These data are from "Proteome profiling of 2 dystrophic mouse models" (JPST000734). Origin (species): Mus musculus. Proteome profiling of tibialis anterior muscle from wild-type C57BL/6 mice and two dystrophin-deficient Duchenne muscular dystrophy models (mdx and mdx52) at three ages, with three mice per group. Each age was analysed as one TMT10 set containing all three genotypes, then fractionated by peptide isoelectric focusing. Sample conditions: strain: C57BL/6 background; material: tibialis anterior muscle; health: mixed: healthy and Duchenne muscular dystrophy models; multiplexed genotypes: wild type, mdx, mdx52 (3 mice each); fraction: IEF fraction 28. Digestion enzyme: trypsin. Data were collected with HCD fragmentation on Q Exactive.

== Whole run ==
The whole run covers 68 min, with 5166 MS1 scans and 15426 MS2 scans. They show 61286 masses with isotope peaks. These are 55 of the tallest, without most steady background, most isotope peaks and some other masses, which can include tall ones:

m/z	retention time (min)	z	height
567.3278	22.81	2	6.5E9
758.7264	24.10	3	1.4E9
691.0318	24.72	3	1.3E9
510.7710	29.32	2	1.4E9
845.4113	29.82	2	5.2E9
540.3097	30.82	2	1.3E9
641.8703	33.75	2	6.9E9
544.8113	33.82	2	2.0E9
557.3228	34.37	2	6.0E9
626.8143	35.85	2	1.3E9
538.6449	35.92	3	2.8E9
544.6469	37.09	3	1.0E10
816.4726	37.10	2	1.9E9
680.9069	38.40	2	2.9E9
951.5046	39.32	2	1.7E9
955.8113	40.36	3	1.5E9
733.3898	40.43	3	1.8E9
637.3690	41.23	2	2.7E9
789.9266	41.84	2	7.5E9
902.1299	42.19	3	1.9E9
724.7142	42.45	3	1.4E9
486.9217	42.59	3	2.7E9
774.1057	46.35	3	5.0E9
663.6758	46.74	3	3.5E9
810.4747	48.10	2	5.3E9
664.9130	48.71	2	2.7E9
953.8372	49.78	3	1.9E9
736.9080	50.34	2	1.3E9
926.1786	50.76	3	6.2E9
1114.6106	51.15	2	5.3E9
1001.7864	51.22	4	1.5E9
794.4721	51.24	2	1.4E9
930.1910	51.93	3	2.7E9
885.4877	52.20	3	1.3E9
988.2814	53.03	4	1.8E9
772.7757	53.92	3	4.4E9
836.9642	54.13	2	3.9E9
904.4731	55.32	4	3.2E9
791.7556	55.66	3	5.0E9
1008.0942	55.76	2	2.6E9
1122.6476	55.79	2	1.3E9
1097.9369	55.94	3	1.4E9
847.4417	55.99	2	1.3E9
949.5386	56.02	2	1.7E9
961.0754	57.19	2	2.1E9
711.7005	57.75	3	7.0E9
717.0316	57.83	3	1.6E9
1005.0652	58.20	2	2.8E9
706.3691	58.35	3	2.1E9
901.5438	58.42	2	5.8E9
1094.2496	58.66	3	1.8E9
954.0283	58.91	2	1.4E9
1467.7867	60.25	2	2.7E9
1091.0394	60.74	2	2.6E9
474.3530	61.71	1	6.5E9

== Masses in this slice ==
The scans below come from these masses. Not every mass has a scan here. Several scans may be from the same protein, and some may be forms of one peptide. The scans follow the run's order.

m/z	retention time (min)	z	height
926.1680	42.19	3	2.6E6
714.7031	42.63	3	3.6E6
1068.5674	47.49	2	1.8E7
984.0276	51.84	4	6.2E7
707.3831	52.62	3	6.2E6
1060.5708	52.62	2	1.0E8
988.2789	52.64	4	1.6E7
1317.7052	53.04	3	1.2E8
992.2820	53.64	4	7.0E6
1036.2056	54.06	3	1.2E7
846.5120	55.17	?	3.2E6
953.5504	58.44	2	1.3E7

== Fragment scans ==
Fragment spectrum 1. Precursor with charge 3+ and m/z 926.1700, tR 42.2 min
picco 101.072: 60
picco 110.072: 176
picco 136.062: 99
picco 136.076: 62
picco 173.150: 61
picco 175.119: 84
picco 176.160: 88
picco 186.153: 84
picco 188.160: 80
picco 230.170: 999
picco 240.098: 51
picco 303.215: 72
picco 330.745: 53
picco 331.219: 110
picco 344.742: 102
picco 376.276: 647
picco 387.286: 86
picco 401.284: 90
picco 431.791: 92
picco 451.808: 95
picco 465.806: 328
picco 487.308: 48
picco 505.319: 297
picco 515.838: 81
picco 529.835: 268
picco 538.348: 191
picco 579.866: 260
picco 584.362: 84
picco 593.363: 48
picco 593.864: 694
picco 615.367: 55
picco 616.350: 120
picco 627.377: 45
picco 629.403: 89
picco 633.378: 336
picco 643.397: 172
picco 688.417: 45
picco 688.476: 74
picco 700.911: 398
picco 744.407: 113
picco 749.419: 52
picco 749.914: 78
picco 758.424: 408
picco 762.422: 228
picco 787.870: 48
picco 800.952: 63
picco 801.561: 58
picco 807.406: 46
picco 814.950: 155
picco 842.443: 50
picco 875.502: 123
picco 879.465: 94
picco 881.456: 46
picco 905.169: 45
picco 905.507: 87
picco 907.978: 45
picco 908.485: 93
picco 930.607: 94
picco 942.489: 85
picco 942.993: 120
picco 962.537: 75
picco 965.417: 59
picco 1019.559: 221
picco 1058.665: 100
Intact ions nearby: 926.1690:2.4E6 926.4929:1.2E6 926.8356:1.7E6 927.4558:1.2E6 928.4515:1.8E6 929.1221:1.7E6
Fragment ions: 376.28 y1 +K(tmt); 505.32 y2 +E; 633.38 y3 +Q; 762.42 y4 +E; 875.50 y5 +L; 962.54 y6 +S; 1019.56 y7 +G; 331.22 b1 +(tmt)-T; 688.48 b2 +K(tmt); 344.74 b2(2+); 801.56 b3 +L; 401.28 b3(2+); 930.61 b4 +E; 465.81 b4(2+); 1058.67 b5 +Q; 529.84 b5(2+); 593.86 b6(2+) +Q; 643.40 b7(2+) +V; 700.91 b8(2+) +D; 758.42 b9(2+) +D; 487.31 y2-H2O; 615.37 y3-H2O; 616.35 y3-NH3; 744.41 y4-H2O; 749.42 b9-H2O(2+); 749.91 b9-NH3(2+); 101.07 imm(Q); 230.17 tag ion
Peptide call: (tmt)-TK(tmt)LEQQVDDLEGSLEQEK(tmt)
Certainty: 90%
Runners-up: none

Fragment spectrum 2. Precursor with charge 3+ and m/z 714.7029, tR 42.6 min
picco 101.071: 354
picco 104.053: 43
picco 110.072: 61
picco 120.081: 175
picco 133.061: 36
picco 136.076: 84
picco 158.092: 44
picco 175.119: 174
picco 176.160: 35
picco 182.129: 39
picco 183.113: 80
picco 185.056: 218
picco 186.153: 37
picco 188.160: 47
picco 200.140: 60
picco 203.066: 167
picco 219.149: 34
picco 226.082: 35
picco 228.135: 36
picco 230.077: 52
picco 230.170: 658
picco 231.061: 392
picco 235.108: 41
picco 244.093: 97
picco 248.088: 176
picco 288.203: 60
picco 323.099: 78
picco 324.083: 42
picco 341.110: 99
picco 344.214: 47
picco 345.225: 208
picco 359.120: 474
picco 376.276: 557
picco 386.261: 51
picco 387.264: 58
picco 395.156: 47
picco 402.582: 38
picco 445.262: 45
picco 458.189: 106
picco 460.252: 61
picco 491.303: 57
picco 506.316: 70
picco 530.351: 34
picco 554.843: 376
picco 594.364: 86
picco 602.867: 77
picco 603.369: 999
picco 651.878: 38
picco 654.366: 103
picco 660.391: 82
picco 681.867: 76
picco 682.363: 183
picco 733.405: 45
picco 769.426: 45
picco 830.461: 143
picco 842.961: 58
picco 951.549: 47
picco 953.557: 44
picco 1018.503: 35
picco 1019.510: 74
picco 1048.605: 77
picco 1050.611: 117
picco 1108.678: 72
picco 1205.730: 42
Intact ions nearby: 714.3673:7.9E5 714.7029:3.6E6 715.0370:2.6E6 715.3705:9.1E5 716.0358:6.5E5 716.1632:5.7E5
Fragment ions: 376.28 y1 +K(tmt); 491.30 y2 +D; 654.37 y3 +Y; 506.32 y4(2+) +K(tmt); 1108.68 y5 +P; 554.84 y5(2+); 1205.73 y6 +P; 603.37 y6(2+); 660.39 y7(2+) +N; 769.43 y9(2+) +SM; 842.96 y10(2+) +F; 231.06 b2 +DD; 359.12 b3 +Q; 458.19 b4 +V; 594.36 y6-H2O(2+); 651.88 y7-NH3(2+); 341.11 b3-H2O; 203.07 a2; 200.14 internal QV-CO; 228.14 internal QV; 235.11 internal FS; 244.09 internal DQ; 733.41 internal PK(tmt)YD; 830.46 internal PPK(tmt)YD; 101.07 imm(Q); 104.05 imm(M); 120.08 imm(F); 136.08 imm(Y); 230.17 tag ion
Peptide call: DDQVFSMNPPK(tmt)YDK(tmt)
Certainty: 99%
Runners-up: none

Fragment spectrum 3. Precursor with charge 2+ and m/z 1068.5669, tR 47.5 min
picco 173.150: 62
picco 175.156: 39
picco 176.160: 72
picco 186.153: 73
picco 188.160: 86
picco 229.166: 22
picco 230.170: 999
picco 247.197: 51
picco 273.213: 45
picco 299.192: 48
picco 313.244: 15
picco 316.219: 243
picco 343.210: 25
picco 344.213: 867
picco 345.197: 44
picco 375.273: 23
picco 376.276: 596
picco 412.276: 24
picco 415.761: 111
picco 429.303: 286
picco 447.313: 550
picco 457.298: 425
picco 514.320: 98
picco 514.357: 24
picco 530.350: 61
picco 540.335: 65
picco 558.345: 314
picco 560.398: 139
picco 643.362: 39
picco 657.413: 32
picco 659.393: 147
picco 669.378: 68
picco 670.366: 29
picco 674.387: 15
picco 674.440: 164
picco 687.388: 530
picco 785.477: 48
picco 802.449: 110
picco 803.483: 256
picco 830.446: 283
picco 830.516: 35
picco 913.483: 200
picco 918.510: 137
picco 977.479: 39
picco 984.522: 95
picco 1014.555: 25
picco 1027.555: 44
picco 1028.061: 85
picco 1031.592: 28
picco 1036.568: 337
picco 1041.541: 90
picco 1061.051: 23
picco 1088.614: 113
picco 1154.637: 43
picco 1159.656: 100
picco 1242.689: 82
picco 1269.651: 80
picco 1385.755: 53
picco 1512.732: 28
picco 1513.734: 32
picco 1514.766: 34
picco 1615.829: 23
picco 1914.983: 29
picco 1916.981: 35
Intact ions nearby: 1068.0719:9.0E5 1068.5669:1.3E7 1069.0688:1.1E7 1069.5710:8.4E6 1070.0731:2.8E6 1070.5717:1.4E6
Fragment ions: 376.28 y1 +K(tmt); 447.31 y2 +A; 560.40 y3 +I; 674.44 y4 +N; 803.48 y5 +E; 918.51 y6 +D; 1031.59 y7 +L; 1088.61 y8 +G; 1159.66 y9 +A; 344.21 b1 +(tmt)-N; 457.30 b2 +L; 558.35 b3 +T; 687.39 b4 +E; 830.45 b5 +E(me); 977.48 b6 +M(ox); 657.41 y4-NH3; 785.48 y5-H2O; 1242.69 y10-CH4SO; 1385.76 y11-CH4SO; 1615.83 y13-CH4SO; 540.34 b3-H2O; 669.38 b4-H2O; 670.37 b4-NH3; 913.48 b6-CH4SO; 984.52 b7-CH4SO; 1041.54 b8-CH4SO; 1269.65 b10-CH4SO; 1512.73 b12-CH4SO; 316.22 a1; 429.30 a2; 530.35 a3; 659.39 a4; 802.45 a5; 1036.57 prec-CH4SO(2+); 230.17 tag ion; 1513.73 b12-CH4SO+i
Peptide call: (tmt)-NLTEE(me)M(ox)AGLDENIAK(tmt)
Certainty: 90%
Runners-up: none

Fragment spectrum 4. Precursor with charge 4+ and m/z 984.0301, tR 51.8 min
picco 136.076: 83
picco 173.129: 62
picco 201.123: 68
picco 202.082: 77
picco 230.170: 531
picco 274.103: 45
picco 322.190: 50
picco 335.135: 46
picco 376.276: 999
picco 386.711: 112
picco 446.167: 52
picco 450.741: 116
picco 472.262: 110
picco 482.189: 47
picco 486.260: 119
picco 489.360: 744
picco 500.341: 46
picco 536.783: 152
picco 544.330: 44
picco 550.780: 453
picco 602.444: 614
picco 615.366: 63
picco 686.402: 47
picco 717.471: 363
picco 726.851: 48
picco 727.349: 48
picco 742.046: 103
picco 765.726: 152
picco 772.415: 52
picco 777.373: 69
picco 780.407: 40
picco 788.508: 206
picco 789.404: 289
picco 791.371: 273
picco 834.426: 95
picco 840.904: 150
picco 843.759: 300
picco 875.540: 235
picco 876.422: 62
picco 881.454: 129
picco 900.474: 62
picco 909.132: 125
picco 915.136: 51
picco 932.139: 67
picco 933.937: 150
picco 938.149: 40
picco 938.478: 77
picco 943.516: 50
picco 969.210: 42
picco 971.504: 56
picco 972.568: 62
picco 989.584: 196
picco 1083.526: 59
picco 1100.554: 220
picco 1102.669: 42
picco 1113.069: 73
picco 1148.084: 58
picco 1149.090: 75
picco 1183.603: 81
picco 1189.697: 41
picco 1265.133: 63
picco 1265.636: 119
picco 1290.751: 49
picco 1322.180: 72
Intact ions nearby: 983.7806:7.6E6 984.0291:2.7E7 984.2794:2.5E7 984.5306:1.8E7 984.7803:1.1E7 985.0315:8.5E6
Fragment ions: nothing assigned
Peptide call: unassigned

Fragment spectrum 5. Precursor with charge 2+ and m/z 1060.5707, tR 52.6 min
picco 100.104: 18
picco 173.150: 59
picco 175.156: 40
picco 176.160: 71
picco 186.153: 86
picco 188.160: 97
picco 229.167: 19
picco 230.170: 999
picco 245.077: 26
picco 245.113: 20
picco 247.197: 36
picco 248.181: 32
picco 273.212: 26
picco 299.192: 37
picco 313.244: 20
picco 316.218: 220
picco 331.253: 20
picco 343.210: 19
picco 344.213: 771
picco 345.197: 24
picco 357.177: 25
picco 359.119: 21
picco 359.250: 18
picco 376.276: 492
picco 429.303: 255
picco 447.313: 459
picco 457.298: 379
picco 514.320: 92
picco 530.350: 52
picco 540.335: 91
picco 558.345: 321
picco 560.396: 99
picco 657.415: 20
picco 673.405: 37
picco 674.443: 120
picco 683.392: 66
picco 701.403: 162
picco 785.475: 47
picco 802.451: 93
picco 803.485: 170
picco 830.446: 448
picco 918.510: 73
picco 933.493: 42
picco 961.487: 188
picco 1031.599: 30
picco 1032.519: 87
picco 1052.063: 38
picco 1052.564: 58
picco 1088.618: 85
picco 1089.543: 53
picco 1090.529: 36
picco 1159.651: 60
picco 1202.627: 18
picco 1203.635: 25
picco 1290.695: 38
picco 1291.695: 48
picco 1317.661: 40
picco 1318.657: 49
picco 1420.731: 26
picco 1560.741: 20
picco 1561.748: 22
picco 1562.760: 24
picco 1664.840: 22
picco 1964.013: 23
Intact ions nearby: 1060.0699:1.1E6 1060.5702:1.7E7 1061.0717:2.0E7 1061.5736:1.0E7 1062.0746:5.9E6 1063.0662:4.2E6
Relative to scan 3, the neutral mass is about 15.99 Da lighter. Recurring here: that scan's y2, y3, y4, y5, y6, y7, y8 and y9. Moved by the same mass: that scan's b6 to 961.49.
Fragment ions: 376.28 y1 +K(tmt); 447.31 y2 +A; 560.40 y3 +I; 674.44 y4 +N; 803.49 y5 +E; 918.51 y6 +D; 1031.60 y7 +L; 1088.62 y8 +G; 1159.65 y9 +A; 1290.70 y10 +M; 344.21 b1 +(tmt)-N; 457.30 b2 +L; 558.35 b3 +T; 701.40 b4 +E(me); 830.45 b5 +E; 961.49 b6 +M; 1032.52 b7 +A; 1089.54 b8 +G; 1202.63 b9 +L; 1317.66 b10 +D; 1560.74 b12 +EN; 359.25 y1-NH3; 657.42 y4-NH3; 785.48 y5-H2O; 540.34 b3-H2O; 683.39 b4-H2O; 316.22 a1; 429.30 a2; 530.35 a3; 673.41 a4; 802.45 a5; 933.49 a6; 1052.06 prec-NH3(2+); 245.08 internal DE; 245.11 internal TE(me); 357.18 internal ENI; 359.12 internal DEN; 230.17 tag ion; 1052.56 prec-NH3(2+)+i; 1203.64 b9+i; 1291.70 y10+i; 1318.66 b10+i; 1561.75 b12+i; 1562.76 b12+2i
Peptide call: (tmt)-NLTE(me)EMAGLDENIAK(tmt)
Certainty: 90%
Runners-up: none

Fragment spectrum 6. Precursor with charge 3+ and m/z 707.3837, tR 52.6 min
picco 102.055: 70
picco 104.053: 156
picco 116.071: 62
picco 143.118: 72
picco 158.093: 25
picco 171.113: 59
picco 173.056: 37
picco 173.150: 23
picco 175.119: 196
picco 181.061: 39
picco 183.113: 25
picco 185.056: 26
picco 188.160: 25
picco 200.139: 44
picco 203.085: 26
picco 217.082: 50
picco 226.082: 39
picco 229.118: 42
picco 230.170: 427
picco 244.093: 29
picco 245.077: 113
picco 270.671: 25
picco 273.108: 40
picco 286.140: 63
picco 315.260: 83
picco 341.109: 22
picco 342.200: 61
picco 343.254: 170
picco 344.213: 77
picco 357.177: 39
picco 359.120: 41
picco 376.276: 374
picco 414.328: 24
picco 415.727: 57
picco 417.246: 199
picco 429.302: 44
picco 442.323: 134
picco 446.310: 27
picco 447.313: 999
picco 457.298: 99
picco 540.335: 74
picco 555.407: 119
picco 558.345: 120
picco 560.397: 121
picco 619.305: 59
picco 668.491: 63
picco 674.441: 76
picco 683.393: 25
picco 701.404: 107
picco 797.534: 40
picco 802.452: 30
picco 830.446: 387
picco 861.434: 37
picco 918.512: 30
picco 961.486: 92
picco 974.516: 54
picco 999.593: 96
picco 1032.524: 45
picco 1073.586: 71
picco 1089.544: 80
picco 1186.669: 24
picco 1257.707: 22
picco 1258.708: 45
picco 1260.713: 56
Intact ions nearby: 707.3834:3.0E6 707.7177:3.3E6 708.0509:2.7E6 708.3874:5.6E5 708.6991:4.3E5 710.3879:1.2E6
Same neutral mass as scan 5, at another charge and at about the same time. Shared peaks include scan 5's b6, b7, b8, y1, y2, y3, y4 and y6.
Fragment ions: 376.28 y1 +K(tmt); 447.31 y2 +A; 560.40 y3 +I; 674.44 y4 +N; 918.51 y6 +DE; 344.21 b1 +(tmt)-N; 457.30 b2 +L; 558.35 b3 +T; 701.40 b4 +E(me); 830.45 b5 +E; 961.49 b6 +M; 1032.52 b7 +A; 1089.54 b8 +G; 540.34 b3-H2O; 683.39 b4-H2O; 429.30 a2; 802.45 a5; 143.12 internal GL-CO; 171.11 internal GL; 203.09 internal MA; 217.08 internal DE-CO; 226.08 internal EN-H2O; 229.12 internal LD; 244.09 internal EN; 245.08 internal DE; 273.11 internal E(me)E; 286.14 internal GLD; 341.11 internal DEN-H2O; 357.18 internal ENI; 359.12 internal DEN; 102.06 imm(E); 104.05 imm(M); 230.17 tag ion
Peptide call: (tmt)-NLTE(me)EMAGLDENIAK(tmt)
Certainty: 90%
Runners-up: none

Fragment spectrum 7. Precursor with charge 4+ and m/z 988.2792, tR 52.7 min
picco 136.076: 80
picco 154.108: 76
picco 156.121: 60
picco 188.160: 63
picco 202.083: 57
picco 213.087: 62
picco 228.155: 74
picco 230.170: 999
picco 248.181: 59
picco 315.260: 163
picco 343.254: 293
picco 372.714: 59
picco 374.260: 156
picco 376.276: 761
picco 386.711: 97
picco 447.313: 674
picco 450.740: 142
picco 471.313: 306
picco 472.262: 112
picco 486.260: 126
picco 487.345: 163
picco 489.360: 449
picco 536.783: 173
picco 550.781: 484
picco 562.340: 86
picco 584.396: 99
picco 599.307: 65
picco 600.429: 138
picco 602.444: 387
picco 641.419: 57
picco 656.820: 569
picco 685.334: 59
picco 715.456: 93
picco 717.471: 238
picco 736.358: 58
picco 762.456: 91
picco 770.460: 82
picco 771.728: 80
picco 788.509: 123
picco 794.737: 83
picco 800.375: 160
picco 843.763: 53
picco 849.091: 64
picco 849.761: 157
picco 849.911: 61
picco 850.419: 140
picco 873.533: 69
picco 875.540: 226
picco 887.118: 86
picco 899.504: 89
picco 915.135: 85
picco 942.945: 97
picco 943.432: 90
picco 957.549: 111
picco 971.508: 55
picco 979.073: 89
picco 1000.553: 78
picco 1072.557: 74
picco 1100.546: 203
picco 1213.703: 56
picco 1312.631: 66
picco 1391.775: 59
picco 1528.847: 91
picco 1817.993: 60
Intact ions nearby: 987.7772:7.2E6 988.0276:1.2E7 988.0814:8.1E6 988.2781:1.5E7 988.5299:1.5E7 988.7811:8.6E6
Fragment ions: 376.28 y1 +K(tmt); 489.36 y2 +L; 602.44 y3 +L; 717.47 y4 +D; 788.51 y5 +A; 875.54 y6 +S; 386.71 b4(2+); 450.74 b5(2+) +Q; 971.51 b6 +A; 486.26 b6(2+); 1100.55 b7 +E; 550.78 b7(2+); 599.31 b8(2+) +P; 1312.63 b9 +D; 656.82 b9(2+); 685.33 b10(2+) +G; 800.38 b12(2+) +TE; 849.91 b13(2+) +V; 942.95 b15(2+) +AD; 771.73 b17(3+) +K(tmt)A; 849.76 b19(3+) +AY; 1072.56 a7; 202.08 internal NS; 213.09 internal PD; 136.08 imm(Y); 230.17 tag ion
Peptide call: (tmt)-QREEQAEPDGTEVADK(tmt)AAYLTSLNSADLLK(tmt)
Certainty: 99%
Runners-up: none

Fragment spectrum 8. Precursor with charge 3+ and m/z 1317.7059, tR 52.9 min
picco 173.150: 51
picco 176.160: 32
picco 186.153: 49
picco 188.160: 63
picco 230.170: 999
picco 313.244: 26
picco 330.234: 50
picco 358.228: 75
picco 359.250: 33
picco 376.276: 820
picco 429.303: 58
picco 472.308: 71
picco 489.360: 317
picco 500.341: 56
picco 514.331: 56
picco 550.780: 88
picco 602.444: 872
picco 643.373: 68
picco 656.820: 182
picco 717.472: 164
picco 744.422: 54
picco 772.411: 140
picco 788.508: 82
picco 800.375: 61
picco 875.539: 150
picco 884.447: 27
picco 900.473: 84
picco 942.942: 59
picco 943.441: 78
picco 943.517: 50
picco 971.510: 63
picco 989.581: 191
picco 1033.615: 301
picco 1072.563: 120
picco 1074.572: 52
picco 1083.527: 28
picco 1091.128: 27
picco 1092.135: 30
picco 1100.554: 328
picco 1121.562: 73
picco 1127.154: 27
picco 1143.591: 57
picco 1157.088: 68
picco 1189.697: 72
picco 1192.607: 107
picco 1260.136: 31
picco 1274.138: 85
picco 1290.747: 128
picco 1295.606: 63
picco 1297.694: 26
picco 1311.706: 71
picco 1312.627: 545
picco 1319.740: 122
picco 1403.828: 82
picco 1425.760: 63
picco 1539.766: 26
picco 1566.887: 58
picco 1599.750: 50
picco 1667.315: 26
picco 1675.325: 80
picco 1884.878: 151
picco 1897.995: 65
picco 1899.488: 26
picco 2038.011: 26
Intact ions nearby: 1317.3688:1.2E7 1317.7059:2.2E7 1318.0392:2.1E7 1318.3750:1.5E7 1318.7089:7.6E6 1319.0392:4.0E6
Fragment ions: 376.28 y1 +K(tmt); 489.36 y2 +L; 602.44 y3 +L; 717.47 y4 +D; 788.51 y5 +A; 875.54 y6 +S; 989.58 y7 +N; 1189.70 y9 +SL; 1290.75 y10 +T; 1403.83 y11 +L; 1566.89 y12 +Y; 1033.62 y15(2+) +K(tmt)AA; 1091.13 y16(2+) +D; 1319.74 y21(2+); 358.23 b1 +(tmt)-Q; 514.33 b2 +R; 643.37 b3 +E; 772.41 b4 +E; 900.47 b5 +Q; 971.51 b6 +A; 1100.55 b7 +E; 550.78 b7(2+); 1312.63 b9 +PD; 656.82 b9(2+); 1599.75 b12 +GTE; 800.38 b12(2+); 1884.88 b15 +VAD; 942.94 b15(2+); 1121.56 b16(2+) +K(tmt); 1157.09 b17(2+) +A; 1192.61 b18(2+) +A; 1274.14 b19(2+) +Y; 359.25 y1-NH3; 1083.53 b7-NH3; 1295.61 b9-NH3; 330.23 a1; 744.42 a4; 943.52 a6; 1072.56 a7; 429.30 internal K(tmt)A; 500.34 internal K(tmt)AA; 230.17 tag ion; 943.44 b15(2+)+i
Peptide call: (tmt)-QREEQAEPDGTEVADK(tmt)AAYLTSLNSADLLK(tmt) isolated at M+1
Certainty: 99%
Runners-up: none

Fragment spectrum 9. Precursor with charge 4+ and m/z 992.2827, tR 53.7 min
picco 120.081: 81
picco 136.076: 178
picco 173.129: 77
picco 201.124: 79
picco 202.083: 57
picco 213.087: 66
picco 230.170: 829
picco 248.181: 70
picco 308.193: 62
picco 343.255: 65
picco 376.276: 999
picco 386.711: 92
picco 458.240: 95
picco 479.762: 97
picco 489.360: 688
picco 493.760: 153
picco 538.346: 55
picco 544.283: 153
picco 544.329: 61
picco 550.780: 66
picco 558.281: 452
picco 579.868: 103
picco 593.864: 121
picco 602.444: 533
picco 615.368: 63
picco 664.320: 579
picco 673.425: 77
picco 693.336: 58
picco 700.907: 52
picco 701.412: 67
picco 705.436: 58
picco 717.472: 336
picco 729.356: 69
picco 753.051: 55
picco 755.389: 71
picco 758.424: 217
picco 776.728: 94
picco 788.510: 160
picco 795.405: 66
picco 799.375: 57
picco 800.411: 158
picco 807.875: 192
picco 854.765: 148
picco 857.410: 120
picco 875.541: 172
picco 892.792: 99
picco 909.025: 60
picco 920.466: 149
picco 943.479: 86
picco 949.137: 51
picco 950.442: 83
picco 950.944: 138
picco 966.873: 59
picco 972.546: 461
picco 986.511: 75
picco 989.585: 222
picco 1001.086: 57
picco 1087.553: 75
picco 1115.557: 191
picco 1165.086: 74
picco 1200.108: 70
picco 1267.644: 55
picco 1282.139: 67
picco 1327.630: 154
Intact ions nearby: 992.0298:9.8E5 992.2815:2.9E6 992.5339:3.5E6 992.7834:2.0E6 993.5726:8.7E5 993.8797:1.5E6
Fragment ions: 376.28 y1 +K(tmt); 489.36 y2 +L; 602.44 y3 +L; 717.47 y4 +D; 788.51 y5 +A; 875.54 y6 +S; 989.59 y7 +N; 386.71 b4(2+); 550.78 b7(2+) +QAE; 950.94 b15(2+); 1165.09 b17(2+) +K(tmt)A; 1282.14 b19(2+) +AY; 892.79 b20(3+) +L; 755.39 b4-NH3; 799.38 b12-H2O(2+); 173.13 internal SL-CO; 201.12 internal SL; 202.08 internal NS; 544.33 internal ADK(tmt); 615.37 internal ADK(tmt)A; 136.08 imm(Y); 230.17 tag ion
Peptide call: (tmt)-QREEQAEP(ox)DGTEVADK(tmt)AAYLTSLNSADLLK(tmt)
Certainty: 35%
Runners-up: none

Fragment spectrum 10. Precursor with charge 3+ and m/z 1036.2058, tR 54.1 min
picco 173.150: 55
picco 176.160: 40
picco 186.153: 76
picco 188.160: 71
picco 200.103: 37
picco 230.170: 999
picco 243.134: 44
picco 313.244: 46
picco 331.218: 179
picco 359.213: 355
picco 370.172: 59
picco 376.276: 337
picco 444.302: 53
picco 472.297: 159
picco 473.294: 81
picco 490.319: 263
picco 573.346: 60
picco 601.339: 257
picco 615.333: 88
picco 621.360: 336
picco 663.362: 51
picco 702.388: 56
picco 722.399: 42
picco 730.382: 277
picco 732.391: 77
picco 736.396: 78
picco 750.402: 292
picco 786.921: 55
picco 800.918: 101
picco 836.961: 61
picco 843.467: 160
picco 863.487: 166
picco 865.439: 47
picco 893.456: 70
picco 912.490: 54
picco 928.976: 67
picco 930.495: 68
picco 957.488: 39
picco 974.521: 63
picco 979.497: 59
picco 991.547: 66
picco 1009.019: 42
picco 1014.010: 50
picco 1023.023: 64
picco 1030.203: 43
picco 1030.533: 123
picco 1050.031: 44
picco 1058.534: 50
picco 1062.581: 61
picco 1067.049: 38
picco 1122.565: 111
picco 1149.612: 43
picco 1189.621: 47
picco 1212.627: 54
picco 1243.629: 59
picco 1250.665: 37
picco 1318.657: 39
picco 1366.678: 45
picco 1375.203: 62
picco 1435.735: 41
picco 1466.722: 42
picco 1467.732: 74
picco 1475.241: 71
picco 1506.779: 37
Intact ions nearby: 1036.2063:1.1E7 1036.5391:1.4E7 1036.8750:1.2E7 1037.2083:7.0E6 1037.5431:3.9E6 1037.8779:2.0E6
Fragment ions: 376.28 y1 +K(tmt); 490.32 y2 +N; 621.36 y3 +M; 750.40 y4 +E; 863.49 y5 +I; 991.55 y6 +Q; 1062.58 y7 +A; 1149.61 y8 +S; 1250.67 y9 +T; 1435.74 y12 +GGA; 1506.78 y13 +A; 359.21 b1 +(tmt)-E; 472.30 b2 +L; 601.34 b3 +E; 730.38 b4 +E; 843.47 b5 +I; 930.50 b6 +S; 615.33 b8(2+) +E(me)R; 736.40 b10(2+) +LE; 800.92 b11(2+) +E; 893.46 b14(2+) +AGG; 928.98 b15(2+) +A; 979.50 b16(2+) +T; 1023.02 b17(2+) +S; 1058.53 b18(2+) +A; 1122.57 b19(2+) +Q; 1243.63 b21(2+) +IE; 473.29 y2-NH3; 732.39 y4-H2O; 974.52 y6-NH3; 1009.02 y17-NH3(2+); 912.49 b6-H2O; 1212.63 b8-NH3; 663.36 b9-NH3(2+); 1014.01 b17-H2O(2+); 1050.03 b18-NH3(2+); 331.22 a1; 444.30 a2; 573.35 a3; 702.39 a4; 1030.20 prec-H2O(3+); 1030.53 prec-NH3(3+); 200.10 internal AQ; 243.13 internal LE; 230.17 tag ion
Peptide call: (tmt)-ELEEISE(me)RLEEAGGATSAQIEMNK(tmt)
Certainty: 75%
Runners-up: (tmt)-ELEEISER(me)LEEAGGATSAQIEMNK(tmt) (10%)
The peaks do not settle the modification site.

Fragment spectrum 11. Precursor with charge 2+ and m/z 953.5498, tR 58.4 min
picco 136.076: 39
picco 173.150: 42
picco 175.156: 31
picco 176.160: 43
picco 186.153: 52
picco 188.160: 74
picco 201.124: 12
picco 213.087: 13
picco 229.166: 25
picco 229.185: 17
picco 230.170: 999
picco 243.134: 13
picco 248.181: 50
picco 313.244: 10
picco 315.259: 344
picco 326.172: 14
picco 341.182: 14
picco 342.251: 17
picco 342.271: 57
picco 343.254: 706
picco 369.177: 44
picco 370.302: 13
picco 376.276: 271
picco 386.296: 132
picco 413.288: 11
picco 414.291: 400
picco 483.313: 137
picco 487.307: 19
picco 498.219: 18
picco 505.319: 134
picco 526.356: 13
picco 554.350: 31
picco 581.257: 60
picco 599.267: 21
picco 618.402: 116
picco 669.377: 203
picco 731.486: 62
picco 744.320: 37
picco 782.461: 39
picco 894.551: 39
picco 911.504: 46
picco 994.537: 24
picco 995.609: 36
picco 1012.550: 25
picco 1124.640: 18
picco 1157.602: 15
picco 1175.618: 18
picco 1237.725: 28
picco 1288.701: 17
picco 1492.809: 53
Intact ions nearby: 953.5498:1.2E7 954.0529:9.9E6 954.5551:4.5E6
Fragment ions: 376.28 y1 +K(tmt); 505.32 y2 +E; 618.40 y3 +L; 731.49 y4 +L; 894.55 y5 +Y; 1124.64 y7 +ET; 1237.73 y8 +I; 1492.81 y11 +S(-h2o)AD; 343.25 b1 +(tmt)-L; 414.29 b2 +A; 483.31 b3 +S(-h2o); 554.35 b4 +A; 669.38 b5 +D; 782.46 b6 +I; 911.50 b7 +E; 1012.55 b8 +T; 1175.62 b9 +Y; 1288.70 b10 +L; 487.31 y2-H2O; 994.54 b8-H2O; 1157.60 b9-H2O; 315.26 a1; 386.30 a2; 526.36 a4; 243.13 internal IE; 369.18 internal S(-h2o)ADI; 136.08 imm(Y); 230.17 tag ion
Peptide call: (tmt)-LAS(-h2o)ADIETYLLEK(tmt)
Certainty: 80%
Runners-up: (tmt)-LASAD(-h2o)IETYLLEK(tmt) (10%)
The peaks do not settle the modification site.

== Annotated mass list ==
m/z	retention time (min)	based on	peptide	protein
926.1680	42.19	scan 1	(tmt)-TK(tmt)LEQQVDDLEGSLEQEK(tmt)	Myh4 (or a close relative)
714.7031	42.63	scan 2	DDQVFSMNPPK(tmt)YDK(tmt)	Myh4
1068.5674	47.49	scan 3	(tmt)-NLTEE(me)M(ox)AGLDENIAK(tmt)	Myh4 (or a close relative)
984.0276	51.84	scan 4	not assigned	-
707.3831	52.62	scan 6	(tmt)-NLTE(me)EMAGLDENIAK(tmt)	Myh4 (or a close relative)
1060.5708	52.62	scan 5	(tmt)-NLTE(me)EMAGLDENIAK(tmt)	Myh4 (or a close relative)
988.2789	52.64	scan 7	(tmt)-QREEQAEPDGTEVADK(tmt)AAYLTSLNSADLLK(tmt)	Myh4
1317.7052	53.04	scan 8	(tmt)-QREEQAEPDGTEVADK(tmt)AAYLTSLNSADLLK(tmt) isolated at M+1	Myh4
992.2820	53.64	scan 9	(tmt)-QREEQAEP(ox)DGTEVADK(tmt)AAYLTSLNSADLLK(tmt) (only a guess)	Myh4, if the peptide is right
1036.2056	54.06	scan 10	(tmt)-ELEEISE(me)RLEEAGGATSAQIEMNK(tmt) (site uncertain)	Myh4 (or a close relative)
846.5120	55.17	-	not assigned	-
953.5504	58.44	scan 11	(tmt)-LAS(-h2o)ADIETYLLEK(tmt) (site uncertain)	Myh4 (or a close relative)

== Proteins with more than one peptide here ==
- Scans 1, 2, 3, 5, 6, 7, 8, 10 and 11: 6 peptides of Myosin-4 (Myh4, Q5SX39). These scans cover residues 74-87, 261-273, 371-400, 981-995, 1029-1046 and 1146-1169 of its 1939 residues. 4 of the peptides could also come from a close relative. Scan 9 may belong here too.